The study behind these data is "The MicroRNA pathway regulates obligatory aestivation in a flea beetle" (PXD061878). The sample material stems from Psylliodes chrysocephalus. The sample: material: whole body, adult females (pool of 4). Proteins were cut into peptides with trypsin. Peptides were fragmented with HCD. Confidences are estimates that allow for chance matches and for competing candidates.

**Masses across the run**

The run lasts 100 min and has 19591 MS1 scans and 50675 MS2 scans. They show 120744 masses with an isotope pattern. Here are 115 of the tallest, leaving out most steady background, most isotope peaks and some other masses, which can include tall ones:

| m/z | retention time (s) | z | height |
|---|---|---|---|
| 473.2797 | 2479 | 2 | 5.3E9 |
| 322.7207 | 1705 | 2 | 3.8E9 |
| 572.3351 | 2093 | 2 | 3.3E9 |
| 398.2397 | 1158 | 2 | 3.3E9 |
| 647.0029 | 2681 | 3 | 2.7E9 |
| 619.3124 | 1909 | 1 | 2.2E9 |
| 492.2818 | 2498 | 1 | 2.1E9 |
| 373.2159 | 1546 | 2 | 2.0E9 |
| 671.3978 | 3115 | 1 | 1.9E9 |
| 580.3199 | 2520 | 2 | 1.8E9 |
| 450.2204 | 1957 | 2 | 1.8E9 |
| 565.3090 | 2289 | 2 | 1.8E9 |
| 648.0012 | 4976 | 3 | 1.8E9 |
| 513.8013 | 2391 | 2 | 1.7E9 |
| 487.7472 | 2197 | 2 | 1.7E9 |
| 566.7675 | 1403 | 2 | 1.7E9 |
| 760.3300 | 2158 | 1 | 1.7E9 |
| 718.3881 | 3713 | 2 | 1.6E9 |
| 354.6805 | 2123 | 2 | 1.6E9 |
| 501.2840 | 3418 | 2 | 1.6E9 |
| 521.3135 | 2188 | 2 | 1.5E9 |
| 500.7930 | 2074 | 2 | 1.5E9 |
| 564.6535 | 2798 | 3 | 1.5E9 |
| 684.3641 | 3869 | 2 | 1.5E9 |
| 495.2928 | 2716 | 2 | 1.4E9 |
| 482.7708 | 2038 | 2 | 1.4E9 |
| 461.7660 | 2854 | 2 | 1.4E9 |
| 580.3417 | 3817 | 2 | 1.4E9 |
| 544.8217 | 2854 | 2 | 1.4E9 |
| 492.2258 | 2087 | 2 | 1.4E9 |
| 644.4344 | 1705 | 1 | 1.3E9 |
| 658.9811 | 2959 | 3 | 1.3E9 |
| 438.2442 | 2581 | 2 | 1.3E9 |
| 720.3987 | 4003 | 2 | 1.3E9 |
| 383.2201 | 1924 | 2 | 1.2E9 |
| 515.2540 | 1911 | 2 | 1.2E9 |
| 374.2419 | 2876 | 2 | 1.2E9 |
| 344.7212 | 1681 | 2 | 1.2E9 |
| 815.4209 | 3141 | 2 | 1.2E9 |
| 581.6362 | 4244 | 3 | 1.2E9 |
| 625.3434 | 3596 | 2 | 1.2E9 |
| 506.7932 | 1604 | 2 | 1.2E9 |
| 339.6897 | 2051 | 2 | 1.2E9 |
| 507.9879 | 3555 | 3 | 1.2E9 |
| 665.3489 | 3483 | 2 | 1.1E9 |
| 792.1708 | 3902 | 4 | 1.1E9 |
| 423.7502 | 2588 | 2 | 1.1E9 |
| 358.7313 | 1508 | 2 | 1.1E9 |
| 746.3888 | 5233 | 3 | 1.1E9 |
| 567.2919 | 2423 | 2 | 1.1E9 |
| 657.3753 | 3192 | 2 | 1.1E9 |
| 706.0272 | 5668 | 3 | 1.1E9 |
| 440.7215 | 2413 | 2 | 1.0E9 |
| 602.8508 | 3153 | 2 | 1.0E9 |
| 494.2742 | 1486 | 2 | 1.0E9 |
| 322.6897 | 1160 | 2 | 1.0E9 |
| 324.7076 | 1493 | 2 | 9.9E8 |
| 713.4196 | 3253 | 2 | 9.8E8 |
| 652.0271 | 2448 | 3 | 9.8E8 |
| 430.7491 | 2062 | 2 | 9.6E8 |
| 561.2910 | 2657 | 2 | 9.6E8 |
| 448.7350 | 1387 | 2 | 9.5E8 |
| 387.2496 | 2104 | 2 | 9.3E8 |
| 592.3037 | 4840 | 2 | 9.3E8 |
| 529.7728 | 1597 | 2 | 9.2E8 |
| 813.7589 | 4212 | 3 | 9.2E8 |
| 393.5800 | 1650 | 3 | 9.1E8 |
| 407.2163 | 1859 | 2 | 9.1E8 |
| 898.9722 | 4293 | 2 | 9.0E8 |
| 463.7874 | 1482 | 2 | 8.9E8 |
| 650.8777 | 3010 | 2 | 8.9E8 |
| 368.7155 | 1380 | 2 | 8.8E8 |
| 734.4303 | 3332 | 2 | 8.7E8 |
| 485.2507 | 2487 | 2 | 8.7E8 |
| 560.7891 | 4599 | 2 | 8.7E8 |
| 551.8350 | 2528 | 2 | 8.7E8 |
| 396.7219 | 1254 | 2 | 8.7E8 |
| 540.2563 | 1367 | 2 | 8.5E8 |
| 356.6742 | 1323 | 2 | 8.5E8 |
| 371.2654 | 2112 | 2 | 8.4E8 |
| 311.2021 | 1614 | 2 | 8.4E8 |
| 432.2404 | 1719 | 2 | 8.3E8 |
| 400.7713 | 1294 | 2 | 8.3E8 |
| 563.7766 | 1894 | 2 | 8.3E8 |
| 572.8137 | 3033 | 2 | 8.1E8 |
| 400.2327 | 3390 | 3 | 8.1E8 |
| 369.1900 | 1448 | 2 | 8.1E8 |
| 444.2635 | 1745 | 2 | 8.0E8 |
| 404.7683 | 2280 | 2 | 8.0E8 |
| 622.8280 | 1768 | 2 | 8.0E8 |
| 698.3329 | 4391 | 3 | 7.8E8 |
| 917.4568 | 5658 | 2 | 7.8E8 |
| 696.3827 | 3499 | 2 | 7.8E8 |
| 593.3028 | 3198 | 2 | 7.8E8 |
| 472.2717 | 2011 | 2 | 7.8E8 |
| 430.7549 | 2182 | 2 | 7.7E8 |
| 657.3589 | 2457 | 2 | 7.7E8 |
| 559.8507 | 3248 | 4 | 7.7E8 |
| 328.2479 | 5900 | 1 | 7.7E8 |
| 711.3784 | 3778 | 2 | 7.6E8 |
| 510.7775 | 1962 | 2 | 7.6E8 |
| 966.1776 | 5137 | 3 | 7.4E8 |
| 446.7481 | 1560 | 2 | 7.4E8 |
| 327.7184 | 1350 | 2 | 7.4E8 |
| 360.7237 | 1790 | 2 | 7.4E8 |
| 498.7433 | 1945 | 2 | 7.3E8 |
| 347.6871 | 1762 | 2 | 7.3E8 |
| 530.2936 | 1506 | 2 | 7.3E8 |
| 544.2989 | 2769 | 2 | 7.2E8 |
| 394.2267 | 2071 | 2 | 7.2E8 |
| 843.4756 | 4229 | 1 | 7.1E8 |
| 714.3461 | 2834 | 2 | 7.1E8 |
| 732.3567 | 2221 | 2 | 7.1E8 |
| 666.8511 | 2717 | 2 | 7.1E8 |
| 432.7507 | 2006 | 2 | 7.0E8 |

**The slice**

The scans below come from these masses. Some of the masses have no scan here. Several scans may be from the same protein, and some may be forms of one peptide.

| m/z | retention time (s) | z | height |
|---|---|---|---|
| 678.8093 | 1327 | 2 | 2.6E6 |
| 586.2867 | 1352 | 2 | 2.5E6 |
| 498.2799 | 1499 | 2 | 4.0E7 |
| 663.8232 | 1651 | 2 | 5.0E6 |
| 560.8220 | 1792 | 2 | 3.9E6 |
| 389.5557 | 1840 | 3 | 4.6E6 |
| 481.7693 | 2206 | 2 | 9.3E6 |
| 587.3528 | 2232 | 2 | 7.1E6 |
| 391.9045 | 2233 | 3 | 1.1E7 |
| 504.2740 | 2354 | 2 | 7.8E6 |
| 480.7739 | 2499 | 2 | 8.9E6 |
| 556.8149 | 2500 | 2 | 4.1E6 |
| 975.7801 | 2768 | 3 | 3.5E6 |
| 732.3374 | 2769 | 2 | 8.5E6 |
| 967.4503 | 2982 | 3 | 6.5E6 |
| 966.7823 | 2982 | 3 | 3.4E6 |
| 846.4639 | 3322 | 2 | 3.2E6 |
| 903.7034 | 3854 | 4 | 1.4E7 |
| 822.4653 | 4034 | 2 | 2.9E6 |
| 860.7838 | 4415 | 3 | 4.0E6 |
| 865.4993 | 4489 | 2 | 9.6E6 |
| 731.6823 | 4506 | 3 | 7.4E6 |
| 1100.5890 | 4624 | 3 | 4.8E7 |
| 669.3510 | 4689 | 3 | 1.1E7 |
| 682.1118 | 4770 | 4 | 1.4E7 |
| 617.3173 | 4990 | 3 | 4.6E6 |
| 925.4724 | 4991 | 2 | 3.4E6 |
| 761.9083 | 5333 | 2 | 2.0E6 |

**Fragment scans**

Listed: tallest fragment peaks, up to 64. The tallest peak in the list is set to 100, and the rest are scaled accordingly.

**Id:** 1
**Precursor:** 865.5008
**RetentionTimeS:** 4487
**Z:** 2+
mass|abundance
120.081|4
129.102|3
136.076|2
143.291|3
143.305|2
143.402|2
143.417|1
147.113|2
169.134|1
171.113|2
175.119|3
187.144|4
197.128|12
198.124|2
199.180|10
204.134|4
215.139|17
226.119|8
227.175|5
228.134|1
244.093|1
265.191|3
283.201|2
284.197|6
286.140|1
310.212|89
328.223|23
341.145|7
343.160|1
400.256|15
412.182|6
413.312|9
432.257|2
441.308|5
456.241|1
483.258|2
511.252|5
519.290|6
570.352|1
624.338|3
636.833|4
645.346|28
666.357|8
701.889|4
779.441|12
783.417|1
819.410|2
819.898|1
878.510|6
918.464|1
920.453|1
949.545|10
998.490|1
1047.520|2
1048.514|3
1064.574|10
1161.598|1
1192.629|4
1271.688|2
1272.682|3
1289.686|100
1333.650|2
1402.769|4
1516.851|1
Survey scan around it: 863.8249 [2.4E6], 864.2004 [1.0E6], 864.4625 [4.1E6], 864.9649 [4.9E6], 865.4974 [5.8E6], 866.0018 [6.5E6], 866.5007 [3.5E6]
Call: LTIIPQDAVLFSGSLR (prob. 90%)
From: ABC-type glutathione-S-conjugate transporter (PSYICH_LOCUS5655, A0A9P0G7P5)
Ion assignments:
120.081 → F immonium
171.113 → AV internal
175.119 → y1
187.144 → a2
197.128 → b2-H2O
198.124 → PQ-CO internal
199.180 → II-CO internal
215.139 → b2
226.119 → PQ internal
227.175 → II internal
244.093 → QD internal
284.197 → AVL internal
286.140 → DAV internal
310.212 → b3-H2O
328.223 → b3
341.145 → PQD internal
412.182 → PQDA internal
413.312 → a4
432.257 → y4
441.308 → b4
511.252 → PQDAV internal
519.290 → y5
624.338 → PQDAVL internal
636.833 → y12-NH3^2+
645.346 → y12^2+
666.357 → y6
701.889 → y13^2+
779.441 → y7
878.510 → y8
949.545 → y9
1064.574 → y10
1192.629 → y11
1289.686 → y12
1402.769 → y13

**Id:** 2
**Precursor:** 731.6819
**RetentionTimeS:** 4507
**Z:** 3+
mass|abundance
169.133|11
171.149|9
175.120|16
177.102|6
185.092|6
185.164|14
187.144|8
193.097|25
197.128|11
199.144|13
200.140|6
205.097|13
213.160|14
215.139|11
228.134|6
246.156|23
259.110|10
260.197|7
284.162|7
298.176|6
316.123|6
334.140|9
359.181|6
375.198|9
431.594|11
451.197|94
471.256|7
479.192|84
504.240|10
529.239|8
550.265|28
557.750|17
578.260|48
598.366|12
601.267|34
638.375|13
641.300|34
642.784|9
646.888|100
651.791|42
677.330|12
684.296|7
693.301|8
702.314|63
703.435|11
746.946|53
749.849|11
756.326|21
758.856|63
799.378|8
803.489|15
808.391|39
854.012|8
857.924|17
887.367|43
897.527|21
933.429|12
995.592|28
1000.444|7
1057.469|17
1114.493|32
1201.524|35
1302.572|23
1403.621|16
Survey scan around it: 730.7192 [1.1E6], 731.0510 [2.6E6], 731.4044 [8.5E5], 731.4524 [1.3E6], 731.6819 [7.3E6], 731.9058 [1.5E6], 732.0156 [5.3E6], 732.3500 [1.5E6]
Call: [-17.0265]-QFGYVVLTTSGGIMDHEEAR (prob. 99%)
From: 40S ribosomal protein S15a (PSYICH_LOCUS11861, A0A9P0D272)
Ion assignments:
171.149 → VV-CO internal
175.120 → y1
177.102 → FG-CO internal
185.164 → VL-CO internal
187.144 → LT-CO internal
197.128 → LT-H2O internal
199.144 → VV internal
205.097 → FG internal
213.160 → VL internal
215.139 → LT internal
228.134 → GGI internal
246.156 → y2
259.110 → b2
375.198 → y3
451.197 → a4
479.192 → b4
504.240 → y4
529.239 → y9^2+
550.265 → a5
557.750 → y10^2+
578.260 → b5
601.267 → y11^2+
641.300 → y5
642.784 → y12-H2O^2+
651.791 → y12^2+
677.330 → b6
702.314 → y13^2+
749.849 → y14-H2O^2+
756.326 → y6
758.856 → y14^2+
799.378 → y15-H2O^2+
808.391 → y15^2+
857.924 → y16^2+
887.367 → y7
1000.444 → y8
1057.469 → y9
1114.493 → y10
1201.524 → y11
1302.572 → y12
1403.621 → y13

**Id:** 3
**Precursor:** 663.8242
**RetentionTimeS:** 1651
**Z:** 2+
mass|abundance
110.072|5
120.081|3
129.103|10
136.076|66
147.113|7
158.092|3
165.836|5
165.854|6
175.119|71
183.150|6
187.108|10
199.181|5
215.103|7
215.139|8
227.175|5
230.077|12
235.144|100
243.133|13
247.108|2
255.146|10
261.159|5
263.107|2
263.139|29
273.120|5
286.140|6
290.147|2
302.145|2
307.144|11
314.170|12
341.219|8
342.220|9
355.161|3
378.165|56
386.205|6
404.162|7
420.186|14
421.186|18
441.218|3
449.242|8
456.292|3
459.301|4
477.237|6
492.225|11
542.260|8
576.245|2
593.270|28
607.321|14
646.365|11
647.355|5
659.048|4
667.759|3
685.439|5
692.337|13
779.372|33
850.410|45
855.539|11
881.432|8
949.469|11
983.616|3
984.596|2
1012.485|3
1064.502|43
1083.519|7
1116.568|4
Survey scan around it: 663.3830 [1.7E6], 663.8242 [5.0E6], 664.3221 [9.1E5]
Call: YVDVASVTANC[+57.0215]K (prob. 99%)
From: endo-polygalacturonase (PSYICH_LOCUS5657, A0A9P0CN80)
Ion assignments:
129.103 → y1-H2O
136.076 → Y immonium
147.113 → y1
187.108 → SV internal
215.103 → VD internal
235.144 → a2
263.139 → b2
286.140 → DVA internal
307.144 → y2
314.170 → VDV internal
378.165 → b3
386.205 → VTAN internal
404.162 → y3-NH3
421.186 → y3
449.242 → a4
477.237 → b4
492.225 → y4
576.245 → y5-NH3
593.270 → y5
692.337 → y6
779.372 → y7
850.410 → y8
949.469 → y9
1064.502 → y10

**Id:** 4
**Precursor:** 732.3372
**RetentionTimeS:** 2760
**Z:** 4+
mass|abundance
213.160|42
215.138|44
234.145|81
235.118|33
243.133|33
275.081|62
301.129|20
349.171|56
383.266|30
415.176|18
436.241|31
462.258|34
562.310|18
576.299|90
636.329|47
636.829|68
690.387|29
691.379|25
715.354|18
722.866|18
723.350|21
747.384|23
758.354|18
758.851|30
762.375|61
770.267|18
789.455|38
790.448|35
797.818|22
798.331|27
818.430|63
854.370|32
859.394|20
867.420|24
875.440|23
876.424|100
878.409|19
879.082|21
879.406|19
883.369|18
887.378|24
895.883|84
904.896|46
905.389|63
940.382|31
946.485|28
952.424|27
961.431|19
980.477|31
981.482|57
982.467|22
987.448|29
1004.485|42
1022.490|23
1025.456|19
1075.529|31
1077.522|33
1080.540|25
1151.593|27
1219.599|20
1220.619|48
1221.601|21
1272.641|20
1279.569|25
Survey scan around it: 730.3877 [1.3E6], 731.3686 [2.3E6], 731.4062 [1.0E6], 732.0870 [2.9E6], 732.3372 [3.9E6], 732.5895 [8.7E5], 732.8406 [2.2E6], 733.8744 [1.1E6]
Call: NC[+57.0215]PHTC[+57.0215]IGISDSHDLTLQNWNIDSK isolated at M+1 (prob. 99%)
From: endo-polygalacturonase (PSYICH_LOCUS5657, A0A9P0CN80)
Ion assignments:
215.138 → LT internal
234.145 → y2
235.118 → PH internal
275.081 → b2
301.129 → NW internal
349.171 → y3
415.176 → NWN internal
462.258 → y4
576.299 → y5
715.354 → y12-NH3^2+
762.375 → y6
770.267 → b6
797.818 → b14^2+
854.370 → b15^2+
859.394 → y7-NH3
876.424 → y7
883.369 → b7
895.883 → b16-H2O^2+
904.896 → b16^2+
940.382 → b8
952.424 → b17-H2O^2+
961.431 → b17^2+
987.448 → y8-NH3
1004.485 → y8
1025.456 → b18^2+

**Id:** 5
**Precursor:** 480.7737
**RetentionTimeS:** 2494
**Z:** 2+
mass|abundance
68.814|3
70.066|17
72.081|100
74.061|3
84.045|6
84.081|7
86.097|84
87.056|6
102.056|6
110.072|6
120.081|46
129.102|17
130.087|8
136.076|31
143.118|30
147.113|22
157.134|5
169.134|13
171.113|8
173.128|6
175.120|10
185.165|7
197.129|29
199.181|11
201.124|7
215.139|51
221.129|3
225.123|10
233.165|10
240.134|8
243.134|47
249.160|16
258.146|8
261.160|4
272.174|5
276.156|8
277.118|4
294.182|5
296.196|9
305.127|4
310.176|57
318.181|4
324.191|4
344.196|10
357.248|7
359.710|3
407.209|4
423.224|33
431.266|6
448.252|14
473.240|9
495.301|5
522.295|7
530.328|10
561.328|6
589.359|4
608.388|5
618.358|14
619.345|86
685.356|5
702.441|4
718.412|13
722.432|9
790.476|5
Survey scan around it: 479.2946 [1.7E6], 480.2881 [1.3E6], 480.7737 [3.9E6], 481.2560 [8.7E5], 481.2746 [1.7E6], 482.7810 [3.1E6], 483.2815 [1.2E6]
Call: ELVPVFEK (prob. 99%)
From: ABC-type glutathione-S-conjugate transporter (PSYICH_LOCUS5655, A0A9P0G7P5)
Ion assignments:
70.066 → P immonium
72.081 → V immonium
84.045 → E-H2O immonium
84.081 → K-NH3 immonium
86.097 → L/I immonium
102.056 → a1
120.081 → F immonium
129.102 → y1-H2O
130.087 → y1-NH3
147.113 → y1
169.134 → VP-CO internal
197.129 → VP internal
215.139 → a2
225.123 → b2-H2O
243.134 → b2
258.146 → y2-H2O
276.156 → y2
277.118 → FE internal
296.196 → VPV internal
310.176 → y5^2+
324.191 → b3-H2O
344.196 → PVF internal
359.710 → y6^2+
423.224 → y3
473.240 → PVFE internal
522.295 → y4
619.345 → y5
718.412 → y6

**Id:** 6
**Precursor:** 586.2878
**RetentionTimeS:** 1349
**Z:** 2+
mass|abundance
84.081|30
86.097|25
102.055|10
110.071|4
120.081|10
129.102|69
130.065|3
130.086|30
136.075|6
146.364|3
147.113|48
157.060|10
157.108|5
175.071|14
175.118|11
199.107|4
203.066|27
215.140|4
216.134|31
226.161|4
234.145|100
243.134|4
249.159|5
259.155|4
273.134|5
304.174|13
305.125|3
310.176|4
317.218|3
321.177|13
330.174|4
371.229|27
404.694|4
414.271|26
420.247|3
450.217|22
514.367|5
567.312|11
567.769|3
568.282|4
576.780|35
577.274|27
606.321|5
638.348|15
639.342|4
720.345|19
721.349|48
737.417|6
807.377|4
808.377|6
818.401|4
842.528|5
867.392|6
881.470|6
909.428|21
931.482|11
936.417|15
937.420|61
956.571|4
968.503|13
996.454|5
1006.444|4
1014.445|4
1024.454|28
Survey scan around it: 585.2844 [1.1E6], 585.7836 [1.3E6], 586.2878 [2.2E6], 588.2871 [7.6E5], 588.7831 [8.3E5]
Call: SDSGSVAFVSSK isolated at M+1 (prob. 99%)
From: ABC-type glutathione-S-conjugate transporter (PSYICH_LOCUS5655, A0A9P0G7P5)
Ion assignments:
84.081 → K-NH3 immonium
120.081 → F immonium
129.102 → y1-H2O
130.086 → y1-NH3
147.113 → y1
175.071 → a2
203.066 → b2
216.134 → y2-H2O
234.145 → y2
321.177 → y3
420.247 → y4
567.312 → y5
576.780 → precursor-H2O^2+
577.274 → precursor-NH3^2+
638.348 → y6
737.417 → y7
881.470 → y9
909.428 → a10
937.420 → b10
968.503 → y10
1006.444 → b11-H2O
1024.454 → b11

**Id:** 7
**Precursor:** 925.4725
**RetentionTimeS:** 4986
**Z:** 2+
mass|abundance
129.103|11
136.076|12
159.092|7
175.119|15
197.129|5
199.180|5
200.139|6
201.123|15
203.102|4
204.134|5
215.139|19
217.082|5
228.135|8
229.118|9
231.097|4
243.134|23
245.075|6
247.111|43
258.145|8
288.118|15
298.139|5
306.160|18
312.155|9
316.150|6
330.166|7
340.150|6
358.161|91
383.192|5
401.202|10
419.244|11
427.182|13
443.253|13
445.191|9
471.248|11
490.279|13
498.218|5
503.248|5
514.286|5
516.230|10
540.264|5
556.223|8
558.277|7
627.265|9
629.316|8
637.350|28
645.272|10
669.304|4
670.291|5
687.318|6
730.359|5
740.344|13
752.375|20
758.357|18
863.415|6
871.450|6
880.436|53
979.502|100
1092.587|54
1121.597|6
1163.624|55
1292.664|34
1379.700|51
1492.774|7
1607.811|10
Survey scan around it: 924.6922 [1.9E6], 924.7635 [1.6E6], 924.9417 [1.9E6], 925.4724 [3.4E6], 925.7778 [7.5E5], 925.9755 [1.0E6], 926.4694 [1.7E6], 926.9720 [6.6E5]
Call: LEDLSEAIVQDFAIMR (prob. 99%)
From: GOLD domain-containing protein (PSYICH_LOCUS3261, A0A9P0CIH2)
Ion assignments:
175.119 → y1
200.139 → VQ-CO internal
201.123 → LS internal
215.139 → a2
217.082 → SE internal
228.135 → VQ internal
229.118 → DL internal
243.134 → b2
245.075 → ED internal
288.118 → SEA internal
298.139 → DLS-H2O internal
306.160 → y2
316.150 → DLS internal
330.166 → a3
340.150 → b3-H2O
358.161 → b3
401.202 → LSEA internal
419.244 → y3
443.253 → a4
445.191 → EDLS internal
471.248 → b4
490.279 → y4
540.264 → b5-H2O
558.277 → b5
637.350 → y5
669.304 → b6-H2O
687.318 → b6
730.359 → a7
740.344 → b7-H2O
752.375 → y6
758.357 → b7
863.415 → y7-NH3
880.436 → y7
979.502 → y8
1092.587 → y9
1163.624 → y10
1292.664 → y11
1379.700 → y12
1492.774 → y13
1607.811 → y14

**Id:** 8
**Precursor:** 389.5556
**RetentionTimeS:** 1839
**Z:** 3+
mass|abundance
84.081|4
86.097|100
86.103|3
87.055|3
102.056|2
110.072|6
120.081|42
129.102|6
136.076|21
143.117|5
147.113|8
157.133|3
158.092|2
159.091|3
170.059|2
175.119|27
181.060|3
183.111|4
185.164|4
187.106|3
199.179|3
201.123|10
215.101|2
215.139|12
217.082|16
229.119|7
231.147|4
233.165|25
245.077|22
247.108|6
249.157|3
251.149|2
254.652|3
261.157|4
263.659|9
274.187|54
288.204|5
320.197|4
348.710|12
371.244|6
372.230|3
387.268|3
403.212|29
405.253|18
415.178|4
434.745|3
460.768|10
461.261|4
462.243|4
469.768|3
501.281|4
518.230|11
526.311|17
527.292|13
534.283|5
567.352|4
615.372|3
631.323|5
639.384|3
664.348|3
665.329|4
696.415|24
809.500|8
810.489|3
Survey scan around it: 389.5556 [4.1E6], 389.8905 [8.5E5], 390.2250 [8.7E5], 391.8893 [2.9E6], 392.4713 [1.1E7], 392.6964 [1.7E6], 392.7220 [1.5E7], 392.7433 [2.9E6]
Call: IDELGLHTLR (prob. 99%)
From: ABC-type glutathione-S-conjugate transporter (PSYICH_LOCUS5655, A0A9P0G7P5)
Ion assignments:
86.097 → L/I immonium
102.056 → E immonium
110.072 → H immonium
158.092 → y1-NH3
175.119 → y1
201.123 → a2
215.139 → TL internal
217.082 → DE-CO internal
229.119 → b2
245.077 → DE internal
251.149 → LH internal
254.652 → y4-H2O^2+
263.659 → y4^2+
288.204 → y2
320.197 → y5^2+
348.710 → y6^2+
371.244 → y3-H2O
405.253 → y7^2+
460.768 → y8-H2O^2+
461.261 → y8-NH3^2+
469.768 → y8^2+
526.311 → y4
527.292 → y9^2+
696.415 → y6
809.500 → y7

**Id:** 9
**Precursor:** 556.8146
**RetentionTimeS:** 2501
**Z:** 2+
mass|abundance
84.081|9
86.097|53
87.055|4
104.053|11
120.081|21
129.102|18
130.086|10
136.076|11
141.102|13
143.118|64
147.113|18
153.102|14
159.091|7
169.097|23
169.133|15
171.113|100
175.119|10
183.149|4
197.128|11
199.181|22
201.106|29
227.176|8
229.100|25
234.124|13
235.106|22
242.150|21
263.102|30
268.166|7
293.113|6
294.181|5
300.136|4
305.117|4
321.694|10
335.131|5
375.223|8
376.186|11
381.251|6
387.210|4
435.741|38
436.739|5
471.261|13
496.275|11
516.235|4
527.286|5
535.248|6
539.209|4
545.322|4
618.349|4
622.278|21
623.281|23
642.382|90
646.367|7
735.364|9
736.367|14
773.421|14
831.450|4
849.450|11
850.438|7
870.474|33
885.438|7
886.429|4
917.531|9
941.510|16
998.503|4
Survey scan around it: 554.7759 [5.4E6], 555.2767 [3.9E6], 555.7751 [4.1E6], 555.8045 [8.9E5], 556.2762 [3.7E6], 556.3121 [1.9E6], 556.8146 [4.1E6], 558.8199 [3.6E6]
Call: AVAPMPGILDK isolated at M+1 (prob. 99%)
From: Methylcrotonoyl-CoA carboxylase subunit alpha, mitochondrial (PSYICH_LOCUS3773, A0A9P0G5B5)
Ion assignments:
84.081 → K-NH3 immonium
86.097 → L/I immonium
104.053 → M immonium
129.102 → y1-H2O
130.086 → y1-NH3
141.102 → AP-CO internal
143.118 → a2
147.113 → y1
153.102 → b2-H2O
169.097 → AP internal
171.113 → b2
199.181 → IL-CO internal
201.106 → PM-CO internal
227.176 → IL internal
229.100 → PM internal
242.150 → b3
268.166 → VAP internal
300.136 → APM internal
321.694 → y6^2+
375.223 → y3
381.251 → PGIL internal
435.741 → y8^2+
471.261 → y9^2+
496.275 → PGILD internal
642.382 → y6
773.421 → y7
870.474 → y8
941.510 → y9

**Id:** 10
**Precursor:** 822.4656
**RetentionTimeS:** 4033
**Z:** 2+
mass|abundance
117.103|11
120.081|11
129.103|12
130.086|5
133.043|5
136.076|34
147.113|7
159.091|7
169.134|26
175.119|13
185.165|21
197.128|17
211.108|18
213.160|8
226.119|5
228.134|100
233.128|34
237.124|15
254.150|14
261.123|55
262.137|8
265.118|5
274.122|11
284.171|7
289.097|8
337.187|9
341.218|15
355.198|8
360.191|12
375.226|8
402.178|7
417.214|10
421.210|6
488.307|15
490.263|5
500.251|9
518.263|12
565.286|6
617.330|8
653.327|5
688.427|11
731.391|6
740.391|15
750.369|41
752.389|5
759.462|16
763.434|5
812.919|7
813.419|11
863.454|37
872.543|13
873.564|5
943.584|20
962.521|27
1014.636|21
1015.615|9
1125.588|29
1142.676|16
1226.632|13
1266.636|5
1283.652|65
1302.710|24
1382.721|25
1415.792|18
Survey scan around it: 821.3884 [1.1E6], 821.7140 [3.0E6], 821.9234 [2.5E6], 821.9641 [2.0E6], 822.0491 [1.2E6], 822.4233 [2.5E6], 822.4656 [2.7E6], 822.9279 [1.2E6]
Call: VQIC[+57.0215]QAALATVLLDK isolated at M+1 (prob. 99%)
From: Methylcrotonoyl-CoA carboxylase subunit alpha, mitochondrial (PSYICH_LOCUS3773, A0A9P0G5B5)
Ion assignments:
129.103 → y1-H2O
130.086 → y1-NH3
133.043 → C(cam) immonium
147.113 → y1
211.108 → b2-NH3
228.134 → b2
262.137 → y2
341.218 → b3
375.226 → y3
402.178 → QIC[+57.0215] internal
488.307 → y4
688.427 → y6
759.462 → y7
872.543 → y8
943.584 → y9
1142.676 → y11
1302.710 → y12
1415.792 → y13

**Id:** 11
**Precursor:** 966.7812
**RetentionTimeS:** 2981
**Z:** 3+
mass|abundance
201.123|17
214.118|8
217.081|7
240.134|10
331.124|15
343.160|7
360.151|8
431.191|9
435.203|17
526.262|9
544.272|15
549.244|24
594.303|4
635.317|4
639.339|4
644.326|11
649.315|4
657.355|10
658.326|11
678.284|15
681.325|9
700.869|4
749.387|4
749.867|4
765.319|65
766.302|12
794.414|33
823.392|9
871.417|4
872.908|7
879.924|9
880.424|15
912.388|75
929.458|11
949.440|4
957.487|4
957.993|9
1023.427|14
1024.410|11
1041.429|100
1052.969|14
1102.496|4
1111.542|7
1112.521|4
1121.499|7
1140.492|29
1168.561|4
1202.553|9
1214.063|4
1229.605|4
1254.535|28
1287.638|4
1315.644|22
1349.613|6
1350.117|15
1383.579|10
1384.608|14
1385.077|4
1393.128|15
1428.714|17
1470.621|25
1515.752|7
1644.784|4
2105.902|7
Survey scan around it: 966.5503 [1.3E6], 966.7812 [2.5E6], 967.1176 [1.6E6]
Call: ISGSQAIHPGYGFLSENVEFSENC[+57.0215]QK (prob. 99%)
From: Methylcrotonoyl-CoA carboxylase subunit alpha, mitochondrial (PSYICH_LOCUS3773, A0A9P0G5B5)
Ion assignments:
201.123 → b2
214.118 → NV internal
217.081 → SE internal
240.134 → b3-H2O
331.124 → SEN internal
343.160 → ENV internal
360.151 → SGSQ internal
435.203 → y3
526.262 → b6-H2O
544.272 → b6
549.244 → y4
635.317 → PGYGFL internal
639.339 → b7-H2O
649.315 → b13-H2O^2+
657.355 → b7
658.326 → b13^2+
678.284 → y5
749.387 → b15-H2O^2+
749.867 → b15-NH3^2+
765.319 → y6
794.414 → b8
871.417 → b17-NH3^2+
879.924 → b17^2+
880.424 → b17^2+ isotope
912.388 → y7
929.458 → b18^2+
1023.427 → y8-H2O
1024.410 → y8-NH3
1041.429 → y8
1052.969 → y18^2+
1111.542 → b11
1121.499 → y19^2+
1140.492 → y9
1168.561 → b12
1254.535 → y10
1287.638 → a13
1315.644 → b13
1349.613 → y24^2+
1350.117 → y24^2+ isotope
1383.579 → y11
1384.608 → y25-NH3^2+
1393.128 → y25^2+
1428.714 → b14
1470.621 → y12
1515.752 → b15
1644.784 → b16

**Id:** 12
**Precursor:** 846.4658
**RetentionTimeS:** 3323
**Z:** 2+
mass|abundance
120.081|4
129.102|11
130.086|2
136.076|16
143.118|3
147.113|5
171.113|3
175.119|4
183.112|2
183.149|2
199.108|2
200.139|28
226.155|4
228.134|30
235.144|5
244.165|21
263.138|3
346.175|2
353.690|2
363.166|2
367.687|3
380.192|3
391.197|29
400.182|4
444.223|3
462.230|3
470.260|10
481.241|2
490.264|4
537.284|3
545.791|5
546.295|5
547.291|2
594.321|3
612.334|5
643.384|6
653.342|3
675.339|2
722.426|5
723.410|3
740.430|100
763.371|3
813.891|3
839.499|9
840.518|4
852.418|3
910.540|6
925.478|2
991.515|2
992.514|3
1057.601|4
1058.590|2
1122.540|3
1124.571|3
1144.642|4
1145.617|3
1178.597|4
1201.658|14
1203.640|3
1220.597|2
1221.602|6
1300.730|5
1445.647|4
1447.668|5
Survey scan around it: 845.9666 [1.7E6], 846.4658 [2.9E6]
Call: NIYVGSFAVPPGQTLK isolated at M+1 (prob. 99%)
From: endo-polygalacturonase (PSYICH_LOCUS5657, A0A9P0CN80)
Ion assignments:
120.081 → F immonium
129.102 → y1-H2O
130.086 → y1-NH3
136.076 → Y immonium
143.118 → AV-CO internal
147.113 → y1
171.113 → AV internal
200.139 → a2
228.134 → b2
235.144 → YV-CO internal
263.138 → YV internal
363.166 → GSFA internal
380.192 → PPGQ internal
391.197 → b3
481.241 → PPGQT internal
490.264 → b4
547.291 → b5
594.321 → PPGQTL internal
643.384 → y6
722.426 → y7-H2O
723.410 → y7-NH3
740.430 → y7
763.371 → b7-H2O
839.499 → y8
852.418 → b8
910.540 → y9
1057.601 → y10
1144.642 → y11
1145.617 → b11
1201.658 → y12
1300.730 → y13

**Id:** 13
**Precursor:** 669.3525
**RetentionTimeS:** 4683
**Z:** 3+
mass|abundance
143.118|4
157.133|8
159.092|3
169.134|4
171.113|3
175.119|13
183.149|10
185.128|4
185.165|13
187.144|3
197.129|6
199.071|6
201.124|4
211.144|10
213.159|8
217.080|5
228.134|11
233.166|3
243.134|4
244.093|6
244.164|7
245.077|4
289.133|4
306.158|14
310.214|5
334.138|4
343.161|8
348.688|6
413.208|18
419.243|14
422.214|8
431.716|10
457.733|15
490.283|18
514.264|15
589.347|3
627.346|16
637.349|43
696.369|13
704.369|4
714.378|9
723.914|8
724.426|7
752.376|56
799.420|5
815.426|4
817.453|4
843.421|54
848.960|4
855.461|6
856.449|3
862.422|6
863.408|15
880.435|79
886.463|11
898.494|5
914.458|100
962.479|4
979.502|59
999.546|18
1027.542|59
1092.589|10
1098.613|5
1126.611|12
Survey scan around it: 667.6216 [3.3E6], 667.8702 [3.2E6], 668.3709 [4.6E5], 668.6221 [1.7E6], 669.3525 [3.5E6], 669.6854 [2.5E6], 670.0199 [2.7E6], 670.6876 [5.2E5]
Compared with scan 7, the neutral mass is about 156.11 Da heavier. Shared peaks include scan 7's y2, y3, y4, y5, y6, y7, y8 and y9. Shifted by that mass: that scan's b3 to 514.264 (b4 here), b4 to 627.346 (b5 here), b5 to 714.378 (b6 here), b6 to 843.421 (b7 here), b7 to 914.458 (b8 here).
Call: RLEDLSEAIVQDFAIMR (prob. 99%)
From: GOLD domain-containing protein (PSYICH_LOCUS3261, A0A9P0CIH2)
Ion assignments:
157.133 → AI-CO internal
175.119 → y1
185.128 → AI internal
185.165 → IV-CO internal
199.071 → SE-H2O internal
201.124 → LS internal
213.159 → IV internal
217.080 → SE internal
228.134 → VQ internal
243.134 → LE internal
244.093 → QD internal
245.077 → ED internal
289.133 → y2-NH3
306.158 → y2
334.138 → DFA internal
343.161 → VQD internal
348.688 → b6-H2O^2+
413.208 → b7-H2O^2+
419.243 → y3
422.214 → b7^2+
431.716 → y7-H2O^2+
457.733 → b8^2+
490.283 → y4
514.264 → b4
627.346 → b5
637.349 → y5
696.369 → b6-H2O
714.378 → b6
752.376 → y6
815.426 → a7
843.421 → b7
862.422 → y7-H2O
863.408 → y7-NH3
880.435 → y7
886.463 → a8
914.458 → b8
962.479 → y8-NH3
979.502 → y8
999.546 → a9
1027.542 → b9
1092.589 → y9
1098.613 → a10
1126.611 → b10

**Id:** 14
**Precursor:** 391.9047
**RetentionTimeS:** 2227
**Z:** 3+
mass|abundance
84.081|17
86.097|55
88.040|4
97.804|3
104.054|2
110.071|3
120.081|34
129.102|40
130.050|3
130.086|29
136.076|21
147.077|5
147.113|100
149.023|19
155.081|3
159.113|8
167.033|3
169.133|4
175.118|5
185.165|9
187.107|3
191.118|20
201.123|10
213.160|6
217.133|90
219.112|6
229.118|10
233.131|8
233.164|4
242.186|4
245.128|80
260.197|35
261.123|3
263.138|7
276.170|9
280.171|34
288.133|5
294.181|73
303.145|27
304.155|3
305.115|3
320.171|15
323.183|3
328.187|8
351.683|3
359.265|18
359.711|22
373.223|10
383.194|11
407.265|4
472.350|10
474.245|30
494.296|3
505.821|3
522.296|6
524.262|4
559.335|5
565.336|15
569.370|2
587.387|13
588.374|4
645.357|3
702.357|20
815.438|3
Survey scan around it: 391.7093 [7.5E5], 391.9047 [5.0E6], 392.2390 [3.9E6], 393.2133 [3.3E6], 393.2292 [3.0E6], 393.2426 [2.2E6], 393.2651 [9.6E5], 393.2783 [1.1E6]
Call: YRPGLDLVLK (prob. 99%)
From: ABC-type glutathione-S-conjugate transporter (PSYICH_LOCUS5655, A0A9P0G7P5)
Ion assignments:
84.081 → K-NH3 immonium
86.097 → L/I immonium
88.040 → D immonium
129.102 → y1-H2O
130.086 → y1-NH3
136.076 → Y immonium
147.113 → y1
242.186 → y2-H2O
260.197 → y2
303.145 → b2-NH3
320.171 → b2
328.187 → DLV internal
351.683 → b6^2+
359.265 → y3
383.194 → PGLD internal
472.350 → y4
474.245 → b4
505.821 → y9^2+
569.370 → y5-H2O
702.357 → b6
815.438 → b7

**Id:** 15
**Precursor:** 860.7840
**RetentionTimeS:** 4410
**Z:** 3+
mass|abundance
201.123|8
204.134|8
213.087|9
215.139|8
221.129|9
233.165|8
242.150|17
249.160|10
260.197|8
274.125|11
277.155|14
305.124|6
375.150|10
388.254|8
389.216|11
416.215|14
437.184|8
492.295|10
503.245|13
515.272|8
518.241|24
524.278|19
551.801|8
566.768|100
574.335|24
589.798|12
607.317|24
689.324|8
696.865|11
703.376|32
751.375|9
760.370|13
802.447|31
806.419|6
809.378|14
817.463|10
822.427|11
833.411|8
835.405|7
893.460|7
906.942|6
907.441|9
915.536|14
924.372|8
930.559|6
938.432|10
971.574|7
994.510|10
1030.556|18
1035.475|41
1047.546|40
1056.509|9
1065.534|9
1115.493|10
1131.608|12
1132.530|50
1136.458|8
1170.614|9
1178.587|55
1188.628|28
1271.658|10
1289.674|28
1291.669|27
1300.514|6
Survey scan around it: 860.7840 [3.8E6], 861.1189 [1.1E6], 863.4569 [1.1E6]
Call: LQVEHPITEMITGTDLVEWQIK (prob. 99%)
From: Methylcrotonoyl-CoA carboxylase subunit alpha, mitochondrial (PSYICH_LOCUS3773, A0A9P0G5B5)
Ion assignments:
215.139 → IT internal
242.150 → b2
260.197 → y2
375.150 → TGTD internal
388.254 → y3
515.272 → b9-H2O^2+
524.278 → b9^2+
574.335 → y4
589.798 → b10^2+
607.317 → b5
696.865 → b12^2+
703.376 → y5
802.447 → y6
817.463 → b7
833.411 → b15^2+
915.536 → y7
1030.556 → y8
1047.546 → b9
1131.608 → y9
1170.614 → y10-H2O
1178.587 → b10
1188.628 → y10
1271.658 → y11-H2O
1289.674 → y11
1291.669 → b11

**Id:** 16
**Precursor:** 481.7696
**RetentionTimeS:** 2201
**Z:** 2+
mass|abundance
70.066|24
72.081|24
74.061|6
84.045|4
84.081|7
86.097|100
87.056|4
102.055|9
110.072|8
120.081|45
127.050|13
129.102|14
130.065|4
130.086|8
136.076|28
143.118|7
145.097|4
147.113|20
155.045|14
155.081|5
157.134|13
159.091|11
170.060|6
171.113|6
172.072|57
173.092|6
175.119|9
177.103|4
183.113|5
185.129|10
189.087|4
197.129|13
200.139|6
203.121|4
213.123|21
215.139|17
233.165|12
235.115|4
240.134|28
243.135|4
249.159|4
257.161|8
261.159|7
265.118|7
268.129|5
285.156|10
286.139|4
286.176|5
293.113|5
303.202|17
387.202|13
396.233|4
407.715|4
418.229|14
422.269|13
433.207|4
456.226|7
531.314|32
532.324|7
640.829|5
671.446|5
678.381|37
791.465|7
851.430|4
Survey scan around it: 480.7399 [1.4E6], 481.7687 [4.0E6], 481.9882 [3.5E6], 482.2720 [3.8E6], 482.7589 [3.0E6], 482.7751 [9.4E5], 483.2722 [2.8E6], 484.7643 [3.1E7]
Call: GNIFIDGVK (prob. 99%)
From: ABC-type glutathione-S-conjugate transporter (PSYICH_LOCUS5655, A0A9P0G7P5)
Ion assignments:
72.081 → V immonium
84.081 → K-NH3 immonium
86.097 → L/I immonium
87.056 → N immonium
120.081 → F immonium
129.102 → y1-H2O
130.086 → y1-NH3
147.113 → y1
155.045 → b2-NH3
172.072 → b2
233.165 → IF-CO internal
257.161 → a3
261.159 → IF internal
268.129 → b3-NH3
285.156 → b3
286.139 → IDG internal
286.176 → y3-NH3
303.202 → y3
396.233 → y7^2+
418.229 → y4
433.207 → FIDG internal
531.314 → y5
678.381 → y6
791.465 → y7

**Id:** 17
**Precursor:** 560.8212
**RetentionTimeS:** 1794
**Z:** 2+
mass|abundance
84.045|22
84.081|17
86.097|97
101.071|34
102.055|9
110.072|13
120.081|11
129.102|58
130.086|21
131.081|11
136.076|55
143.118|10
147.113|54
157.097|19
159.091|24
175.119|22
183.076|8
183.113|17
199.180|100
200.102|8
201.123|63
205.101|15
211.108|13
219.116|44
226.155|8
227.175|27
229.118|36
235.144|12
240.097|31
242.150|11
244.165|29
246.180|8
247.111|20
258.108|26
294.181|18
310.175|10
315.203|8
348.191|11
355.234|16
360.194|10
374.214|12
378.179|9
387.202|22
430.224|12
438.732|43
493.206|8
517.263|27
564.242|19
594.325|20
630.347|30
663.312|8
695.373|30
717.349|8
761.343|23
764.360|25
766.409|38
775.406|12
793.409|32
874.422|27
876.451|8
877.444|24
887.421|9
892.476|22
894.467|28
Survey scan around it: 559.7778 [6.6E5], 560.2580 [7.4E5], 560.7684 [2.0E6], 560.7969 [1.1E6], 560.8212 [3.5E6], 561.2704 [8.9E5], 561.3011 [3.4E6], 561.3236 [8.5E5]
Call: LIQATGGSVFK (prob. 99%)
From: endo-polygalacturonase (PSYICH_LOCUS5657, A0A9P0CN80)
Ion assignments:
84.045 → Q-NH3 immonium
84.081 → K-NH3 immonium
86.097 → L/I immonium
101.071 → Q immonium
120.081 → F immonium
129.102 → y1-H2O
130.086 → y1-NH3
147.113 → y1
199.180 → a2
227.175 → b2
294.181 → y2
348.191 → y7^2+
355.234 → b3
438.732 → y9-H2O^2+
594.325 → y6
695.373 → y7
766.409 → y8
876.451 → y9-H2O
877.444 → y9-NH3
894.467 → y9

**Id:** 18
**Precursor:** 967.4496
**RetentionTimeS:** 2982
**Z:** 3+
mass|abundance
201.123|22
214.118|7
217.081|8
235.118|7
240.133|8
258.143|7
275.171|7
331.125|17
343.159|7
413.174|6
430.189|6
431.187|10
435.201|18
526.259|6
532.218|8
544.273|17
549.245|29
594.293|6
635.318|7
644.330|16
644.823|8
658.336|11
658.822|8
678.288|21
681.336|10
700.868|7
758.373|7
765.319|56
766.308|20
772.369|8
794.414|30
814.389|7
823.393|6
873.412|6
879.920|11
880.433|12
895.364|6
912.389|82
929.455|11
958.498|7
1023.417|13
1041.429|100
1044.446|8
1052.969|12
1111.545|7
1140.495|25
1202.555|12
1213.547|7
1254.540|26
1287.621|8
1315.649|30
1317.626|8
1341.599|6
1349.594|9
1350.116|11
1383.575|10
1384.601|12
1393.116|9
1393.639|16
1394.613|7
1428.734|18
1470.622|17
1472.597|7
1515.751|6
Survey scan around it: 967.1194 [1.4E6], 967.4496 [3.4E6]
Call: ISGSQAIHPGYGFLSENVEFSENC[+57.0215]QK isolated at M+2 (prob. 99%)
From: Methylcrotonoyl-CoA carboxylase subunit alpha, mitochondrial (PSYICH_LOCUS3773, A0A9P0G5B5)
Ion assignments:
201.123 → b2
214.118 → NV internal
217.081 → SE internal
235.118 → HP internal
240.133 → b3-H2O
258.143 → b3
275.171 → y2
331.125 → SEN internal
343.159 → ENV internal
435.201 → y3
526.259 → b6-H2O
532.218 → y4-NH3
544.273 → b6
549.245 → y4
635.318 → PGYGFL internal
658.336 → b13^2+
678.288 → y5
758.373 → b15^2+
765.319 → y6
794.414 → b8
814.389 → b16-NH3^2+
879.920 → b17^2+
895.364 → y7-NH3
912.389 → y7
929.455 → b18^2+
1023.417 → y8-H2O
1041.429 → y8
1044.446 → y18-NH3^2+
1052.969 → y18^2+
1111.545 → b11
1140.495 → y9
1213.547 → y21^2+
1254.540 → y10
1315.649 → b13
1349.594 → y24^2+
1383.575 → y11
1384.601 → y25-NH3^2+
1393.116 → y25^2+
1428.734 → b14
1470.622 → y12
1515.751 → b15

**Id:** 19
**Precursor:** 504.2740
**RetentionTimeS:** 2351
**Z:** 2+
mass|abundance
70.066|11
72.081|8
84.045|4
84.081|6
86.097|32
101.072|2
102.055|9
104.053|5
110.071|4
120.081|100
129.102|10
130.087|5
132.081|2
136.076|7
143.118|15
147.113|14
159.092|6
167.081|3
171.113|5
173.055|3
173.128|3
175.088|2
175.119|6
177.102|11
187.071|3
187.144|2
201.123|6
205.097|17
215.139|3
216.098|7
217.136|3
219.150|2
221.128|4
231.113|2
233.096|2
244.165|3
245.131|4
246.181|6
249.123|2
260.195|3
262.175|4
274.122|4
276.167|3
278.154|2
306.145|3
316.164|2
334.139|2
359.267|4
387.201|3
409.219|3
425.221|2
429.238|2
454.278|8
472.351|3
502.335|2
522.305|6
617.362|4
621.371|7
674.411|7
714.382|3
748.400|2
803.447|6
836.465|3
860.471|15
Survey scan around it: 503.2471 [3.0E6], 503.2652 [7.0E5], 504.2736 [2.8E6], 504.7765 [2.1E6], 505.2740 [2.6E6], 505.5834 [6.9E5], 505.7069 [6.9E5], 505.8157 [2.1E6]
Call: FGESDLLVK (prob. 99%)
From: Methylcrotonoyl-CoA carboxylase subunit alpha, mitochondrial (PSYICH_LOCUS3773, A0A9P0G5B5)
Ion assignments:
72.081 → V immonium
84.045 → E-H2O immonium
84.081 → K-NH3 immonium
86.097 → L/I immonium
102.055 → E immonium
120.081 → F immonium
129.102 → y1-H2O
130.087 → y1-NH3
147.113 → y1
177.102 → a2
187.071 → GE internal
205.097 → b2
246.181 → y2
306.145 → a3
334.139 → b3
359.267 → y3
429.238 → SDLL internal
472.351 → y4
674.411 → y6
803.447 → y7
860.471 → y8

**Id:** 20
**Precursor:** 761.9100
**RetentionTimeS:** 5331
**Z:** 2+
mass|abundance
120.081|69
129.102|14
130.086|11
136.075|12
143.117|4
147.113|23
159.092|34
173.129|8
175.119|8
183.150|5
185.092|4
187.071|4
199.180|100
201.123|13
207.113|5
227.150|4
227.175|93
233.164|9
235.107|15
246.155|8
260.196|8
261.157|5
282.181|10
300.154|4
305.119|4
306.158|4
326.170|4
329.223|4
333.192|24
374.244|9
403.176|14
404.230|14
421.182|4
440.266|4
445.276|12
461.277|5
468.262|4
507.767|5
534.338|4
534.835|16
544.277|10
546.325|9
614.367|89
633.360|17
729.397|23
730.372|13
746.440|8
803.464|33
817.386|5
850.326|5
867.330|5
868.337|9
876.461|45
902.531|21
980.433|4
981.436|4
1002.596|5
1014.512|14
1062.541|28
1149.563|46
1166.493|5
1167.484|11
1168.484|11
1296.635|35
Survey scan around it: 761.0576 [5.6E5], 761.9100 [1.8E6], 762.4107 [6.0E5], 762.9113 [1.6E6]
Call: LLFSWFDPLAWK (prob. 99%)
From: ABC-type glutathione-S-conjugate transporter (PSYICH_LOCUS5655, A0A9P0G7P5)
Ion assignments:
120.081 → F immonium
129.102 → y1-H2O
130.086 → y1-NH3
147.113 → y1
159.092 → W immonium
199.180 → a2
207.113 → FS-CO internal
227.175 → b2
233.164 → LF-CO internal
235.107 → FS internal
261.157 → LF internal
282.181 → PLA internal
326.170 → DPL internal
333.192 → y2
374.244 → b3
404.230 → y3
461.277 → b4
468.262 → PLAW internal
614.367 → y5
729.397 → y6
876.461 → y7
1062.541 → y8
1149.563 → y9
1296.635 → y10

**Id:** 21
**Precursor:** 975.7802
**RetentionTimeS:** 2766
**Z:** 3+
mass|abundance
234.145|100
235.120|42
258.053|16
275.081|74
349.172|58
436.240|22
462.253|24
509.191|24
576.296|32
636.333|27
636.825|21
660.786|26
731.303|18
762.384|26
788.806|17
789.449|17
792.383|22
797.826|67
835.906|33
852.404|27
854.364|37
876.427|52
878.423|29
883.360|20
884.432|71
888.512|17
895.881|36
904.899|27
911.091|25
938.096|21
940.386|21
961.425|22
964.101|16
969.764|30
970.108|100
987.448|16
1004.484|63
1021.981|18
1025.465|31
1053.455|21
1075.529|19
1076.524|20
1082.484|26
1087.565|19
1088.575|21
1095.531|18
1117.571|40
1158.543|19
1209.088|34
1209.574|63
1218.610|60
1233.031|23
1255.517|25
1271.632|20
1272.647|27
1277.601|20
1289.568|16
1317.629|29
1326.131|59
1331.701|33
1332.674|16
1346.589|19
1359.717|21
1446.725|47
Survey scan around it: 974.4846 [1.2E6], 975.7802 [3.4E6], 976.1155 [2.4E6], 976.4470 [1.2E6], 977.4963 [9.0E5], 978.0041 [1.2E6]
Call: NC[+57.0215]PHTC[+57.0215]IGISDSHDLTLQNWNIDSK (prob. 99%)
From: endo-polygalacturonase (PSYICH_LOCUS5657, A0A9P0CN80)
Ion assignments:
234.145 → y2
235.120 → PH internal
258.053 → b2-NH3
275.081 → b2
349.172 → y3
462.253 → y4
509.191 → b4
576.296 → y5
731.303 → b13-H2O^2+
762.384 → y6
788.806 → b14-H2O^2+
792.383 → y13^2+
797.826 → b14^2+
835.906 → y14^2+
854.364 → b15^2+
876.427 → y7
883.360 → b7
884.432 → y15-H2O^2+
895.881 → b16-H2O^2+
904.899 → b16^2+
940.386 → b8
961.425 → b17^2+
969.764 → precursor-H2O^3+
970.108 → precursor-NH3^3+
987.448 → y8-NH3
1004.484 → y8
1021.981 → y18^2+
1025.465 → b18^2+
1053.455 → b9
1082.484 → b19^2+
1117.571 → y9
1158.543 → y20^2+
1209.088 → y21^2+
1218.610 → y10
1255.517 → b11
1277.601 → y22^2+
1317.629 → y23-NH3^2+
1326.131 → y23^2+
1331.701 → y11
1346.589 → b23^2+
1446.725 → y12

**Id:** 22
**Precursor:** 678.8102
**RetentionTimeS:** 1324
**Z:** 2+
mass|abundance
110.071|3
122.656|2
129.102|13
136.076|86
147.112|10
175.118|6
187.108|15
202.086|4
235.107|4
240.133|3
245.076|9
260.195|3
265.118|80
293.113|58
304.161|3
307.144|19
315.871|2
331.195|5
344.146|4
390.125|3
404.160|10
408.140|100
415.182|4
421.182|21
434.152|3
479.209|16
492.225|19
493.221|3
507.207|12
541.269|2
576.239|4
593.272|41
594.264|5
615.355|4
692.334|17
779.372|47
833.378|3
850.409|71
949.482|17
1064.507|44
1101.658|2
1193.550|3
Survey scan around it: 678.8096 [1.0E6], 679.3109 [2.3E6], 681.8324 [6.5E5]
Call: YEDVASVTANC[+57.0215]K (prob. 99%)
From: endo-polygalacturonase (PSYICH_LOCUS5657, A0A9P0CN80)
Ion assignments:
129.102 → y1-H2O
136.076 → Y immonium
147.112 → y1
187.108 → SV internal
245.076 → ED internal
265.118 → a2
293.113 → b2
307.144 → y2
344.146 → EDV internal
390.125 → b3-H2O
404.160 → y3-NH3
408.140 → b3
415.182 → EDVA internal
421.182 → y3
492.225 → y4
507.207 → b4
576.239 → y5-NH3
593.272 → y5
692.334 → y6
779.372 → y7
833.378 → y8-NH3
850.409 → y8
949.482 → y9
1064.507 → y10
1193.550 → y11

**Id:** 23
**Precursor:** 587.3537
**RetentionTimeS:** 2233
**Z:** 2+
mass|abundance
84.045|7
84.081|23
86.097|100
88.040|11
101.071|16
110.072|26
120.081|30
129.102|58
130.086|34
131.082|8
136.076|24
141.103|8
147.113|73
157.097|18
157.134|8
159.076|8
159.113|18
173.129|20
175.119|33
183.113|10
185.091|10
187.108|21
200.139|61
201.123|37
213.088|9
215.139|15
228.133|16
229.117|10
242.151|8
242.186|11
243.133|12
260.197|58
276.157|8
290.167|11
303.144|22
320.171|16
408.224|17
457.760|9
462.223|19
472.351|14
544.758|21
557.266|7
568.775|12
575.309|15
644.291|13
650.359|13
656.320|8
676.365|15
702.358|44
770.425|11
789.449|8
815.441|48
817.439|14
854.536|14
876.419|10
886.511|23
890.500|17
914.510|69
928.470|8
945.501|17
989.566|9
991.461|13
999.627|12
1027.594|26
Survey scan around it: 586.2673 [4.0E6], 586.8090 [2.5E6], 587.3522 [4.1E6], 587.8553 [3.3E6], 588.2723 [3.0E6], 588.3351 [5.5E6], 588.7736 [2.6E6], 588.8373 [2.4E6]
Same neutral mass as scan 14, in a different charge state and at about the same time. Recurring here: that scan's b2, b6, b7, y1, y2 and y4.
Call: YRPGLDLVLK (prob. 98%)
From: ABC-type glutathione-S-conjugate transporter (PSYICH_LOCUS5655, A0A9P0G7P5)
Ion assignments:
84.081 → K-NH3 immonium
86.097 → L/I immonium
88.040 → D immonium
129.102 → y1-H2O
130.086 → y1-NH3
136.076 → Y immonium
147.113 → y1
201.123 → LD-CO internal
229.117 → LD internal
242.186 → y2-H2O
260.197 → y2
303.144 → b2-NH3
320.171 → b2
408.224 → b7^2+
457.760 → b8^2+
472.351 → y4
702.358 → b6
815.441 → b7
854.536 → y8
886.511 → a8
914.510 → b8
1027.594 → b9

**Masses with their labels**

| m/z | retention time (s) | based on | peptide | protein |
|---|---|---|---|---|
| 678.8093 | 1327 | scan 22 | YEDVASVTANC[+57.0215]K | endo-polygalacturonase (A0A9P0CN80) |
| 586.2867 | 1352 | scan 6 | SDSGSVAFVSSK isolated at M+1 | ABC-type glutathione-S-conjugate transporter (A0A9P0G7P5) |
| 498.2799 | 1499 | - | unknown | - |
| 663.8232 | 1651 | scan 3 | YVDVASVTANC[+57.0215]K | endo-polygalacturonase (A0A9P0CN80) |
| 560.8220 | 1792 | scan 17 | LIQATGGSVFK | endo-polygalacturonase (A0A9P0CN80) |
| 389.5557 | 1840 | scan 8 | IDELGLHTLR | ABC-type glutathione-S-conjugate transporter (A0A9P0G7P5) |
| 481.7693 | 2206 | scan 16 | GNIFIDGVK | ABC-type glutathione-S-conjugate transporter (A0A9P0G7P5) |
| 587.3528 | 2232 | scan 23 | YRPGLDLVLK | ABC-type glutathione-S-conjugate transporter (A0A9P0G7P5) |
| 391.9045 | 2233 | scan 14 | YRPGLDLVLK | ABC-type glutathione-S-conjugate transporter (A0A9P0G7P5) |
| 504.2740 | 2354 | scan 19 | FGESDLLVK | Methylcrotonoyl-CoA carboxylase subunit alpha, mitochondrial (A0A9P0G5B5) |
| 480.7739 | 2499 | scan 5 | ELVPVFEK | ABC-type glutathione-S-conjugate transporter (A0A9P0G7P5) |
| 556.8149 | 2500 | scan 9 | AVAPMPGILDK isolated at M+1 | Methylcrotonoyl-CoA carboxylase subunit alpha, mitochondrial (A0A9P0G5B5) |
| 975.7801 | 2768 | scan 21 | NC[+57.0215]PHTC[+57.0215]IGISDSHDLTLQNWNIDSK | endo-polygalacturonase (A0A9P0CN80) |
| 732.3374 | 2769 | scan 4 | NC[+57.0215]PHTC[+57.0215]IGISDSHDLTLQNWNIDSK isolated at M+1 | endo-polygalacturonase (A0A9P0CN80) |
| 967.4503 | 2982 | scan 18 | ISGSQAIHPGYGFLSENVEFSENC[+57.0215]QK isolated at M+2 | Methylcrotonoyl-CoA carboxylase subunit alpha, mitochondrial (A0A9P0G5B5) |
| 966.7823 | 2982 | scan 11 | ISGSQAIHPGYGFLSENVEFSENC[+57.0215]QK | Methylcrotonoyl-CoA carboxylase subunit alpha, mitochondrial (A0A9P0G5B5) |
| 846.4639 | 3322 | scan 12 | NIYVGSFAVPPGQTLK isolated at M+1 | endo-polygalacturonase (A0A9P0CN80) |
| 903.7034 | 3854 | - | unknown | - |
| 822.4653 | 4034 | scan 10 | VQIC[+57.0215]QAALATVLLDK isolated at M+1 | Methylcrotonoyl-CoA carboxylase subunit alpha, mitochondrial (A0A9P0G5B5) |
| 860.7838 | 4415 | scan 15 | LQVEHPITEMITGTDLVEWQIK | Methylcrotonoyl-CoA carboxylase subunit alpha, mitochondrial (A0A9P0G5B5) |
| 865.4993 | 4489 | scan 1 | LTIIPQDAVLFSGSLR | ABC-type glutathione-S-conjugate transporter (A0A9P0G7P5) |
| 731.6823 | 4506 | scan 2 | [-17.0265]-QFGYVVLTTSGGIMDHEEAR | 40S ribosomal protein S15a (A0A9P0D272) |
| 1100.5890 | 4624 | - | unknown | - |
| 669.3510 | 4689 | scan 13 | RLEDLSEAIVQDFAIMR | GOLD domain-containing protein (A0A9P0CIH2) |
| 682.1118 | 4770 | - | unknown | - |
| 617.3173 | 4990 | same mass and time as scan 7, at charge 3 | LEDLSEAIVQDFAIMR | GOLD domain-containing protein (A0A9P0CIH2) |
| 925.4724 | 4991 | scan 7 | LEDLSEAIVQDFAIMR | GOLD domain-containing protein (A0A9P0CIH2) |
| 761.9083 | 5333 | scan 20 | LLFSWFDPLAWK | ABC-type glutathione-S-conjugate transporter (A0A9P0G7P5) |

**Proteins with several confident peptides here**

- Scans 1, 5, 6, 8, 14, 16, 20 and 23: 7 peptides of ABC-type glutathione-S-conjugate transporter (PSYICH_LOCUS5655, A0A9P0G7P5). These scans cover residues 263-274, 296-303, 327-338, 1492-1501, 1539-1557 and 1560-1575 of its 1722 residues.
- Scans 3, 4, 12, 17, 21 and 22: 5 peptides of endo-polygalacturonase (PSYICH_LOCUS5657, A0A9P0CN80). These scans cover residues 37-48, 132-142, 316-343 and 427-451 of its 622 residues.
- Scans 7 and 13: 2 peptides of GOLD domain-containing protein (PSYICH_LOCUS3261, A0A9P0CIH2). These scans cover residues 139-155 of its 205 residues.
- Scans 9, 10, 11, 15, 18 and 19: 5 peptides of Methylcrotonoyl-CoA carboxylase subunit alpha, mitochondrial (PSYICH_LOCUS3773, A0A9P0G5B5). These scans cover residues 102-127, 324-345, 489-503, 540-548 and 637-647 of its 706 residues.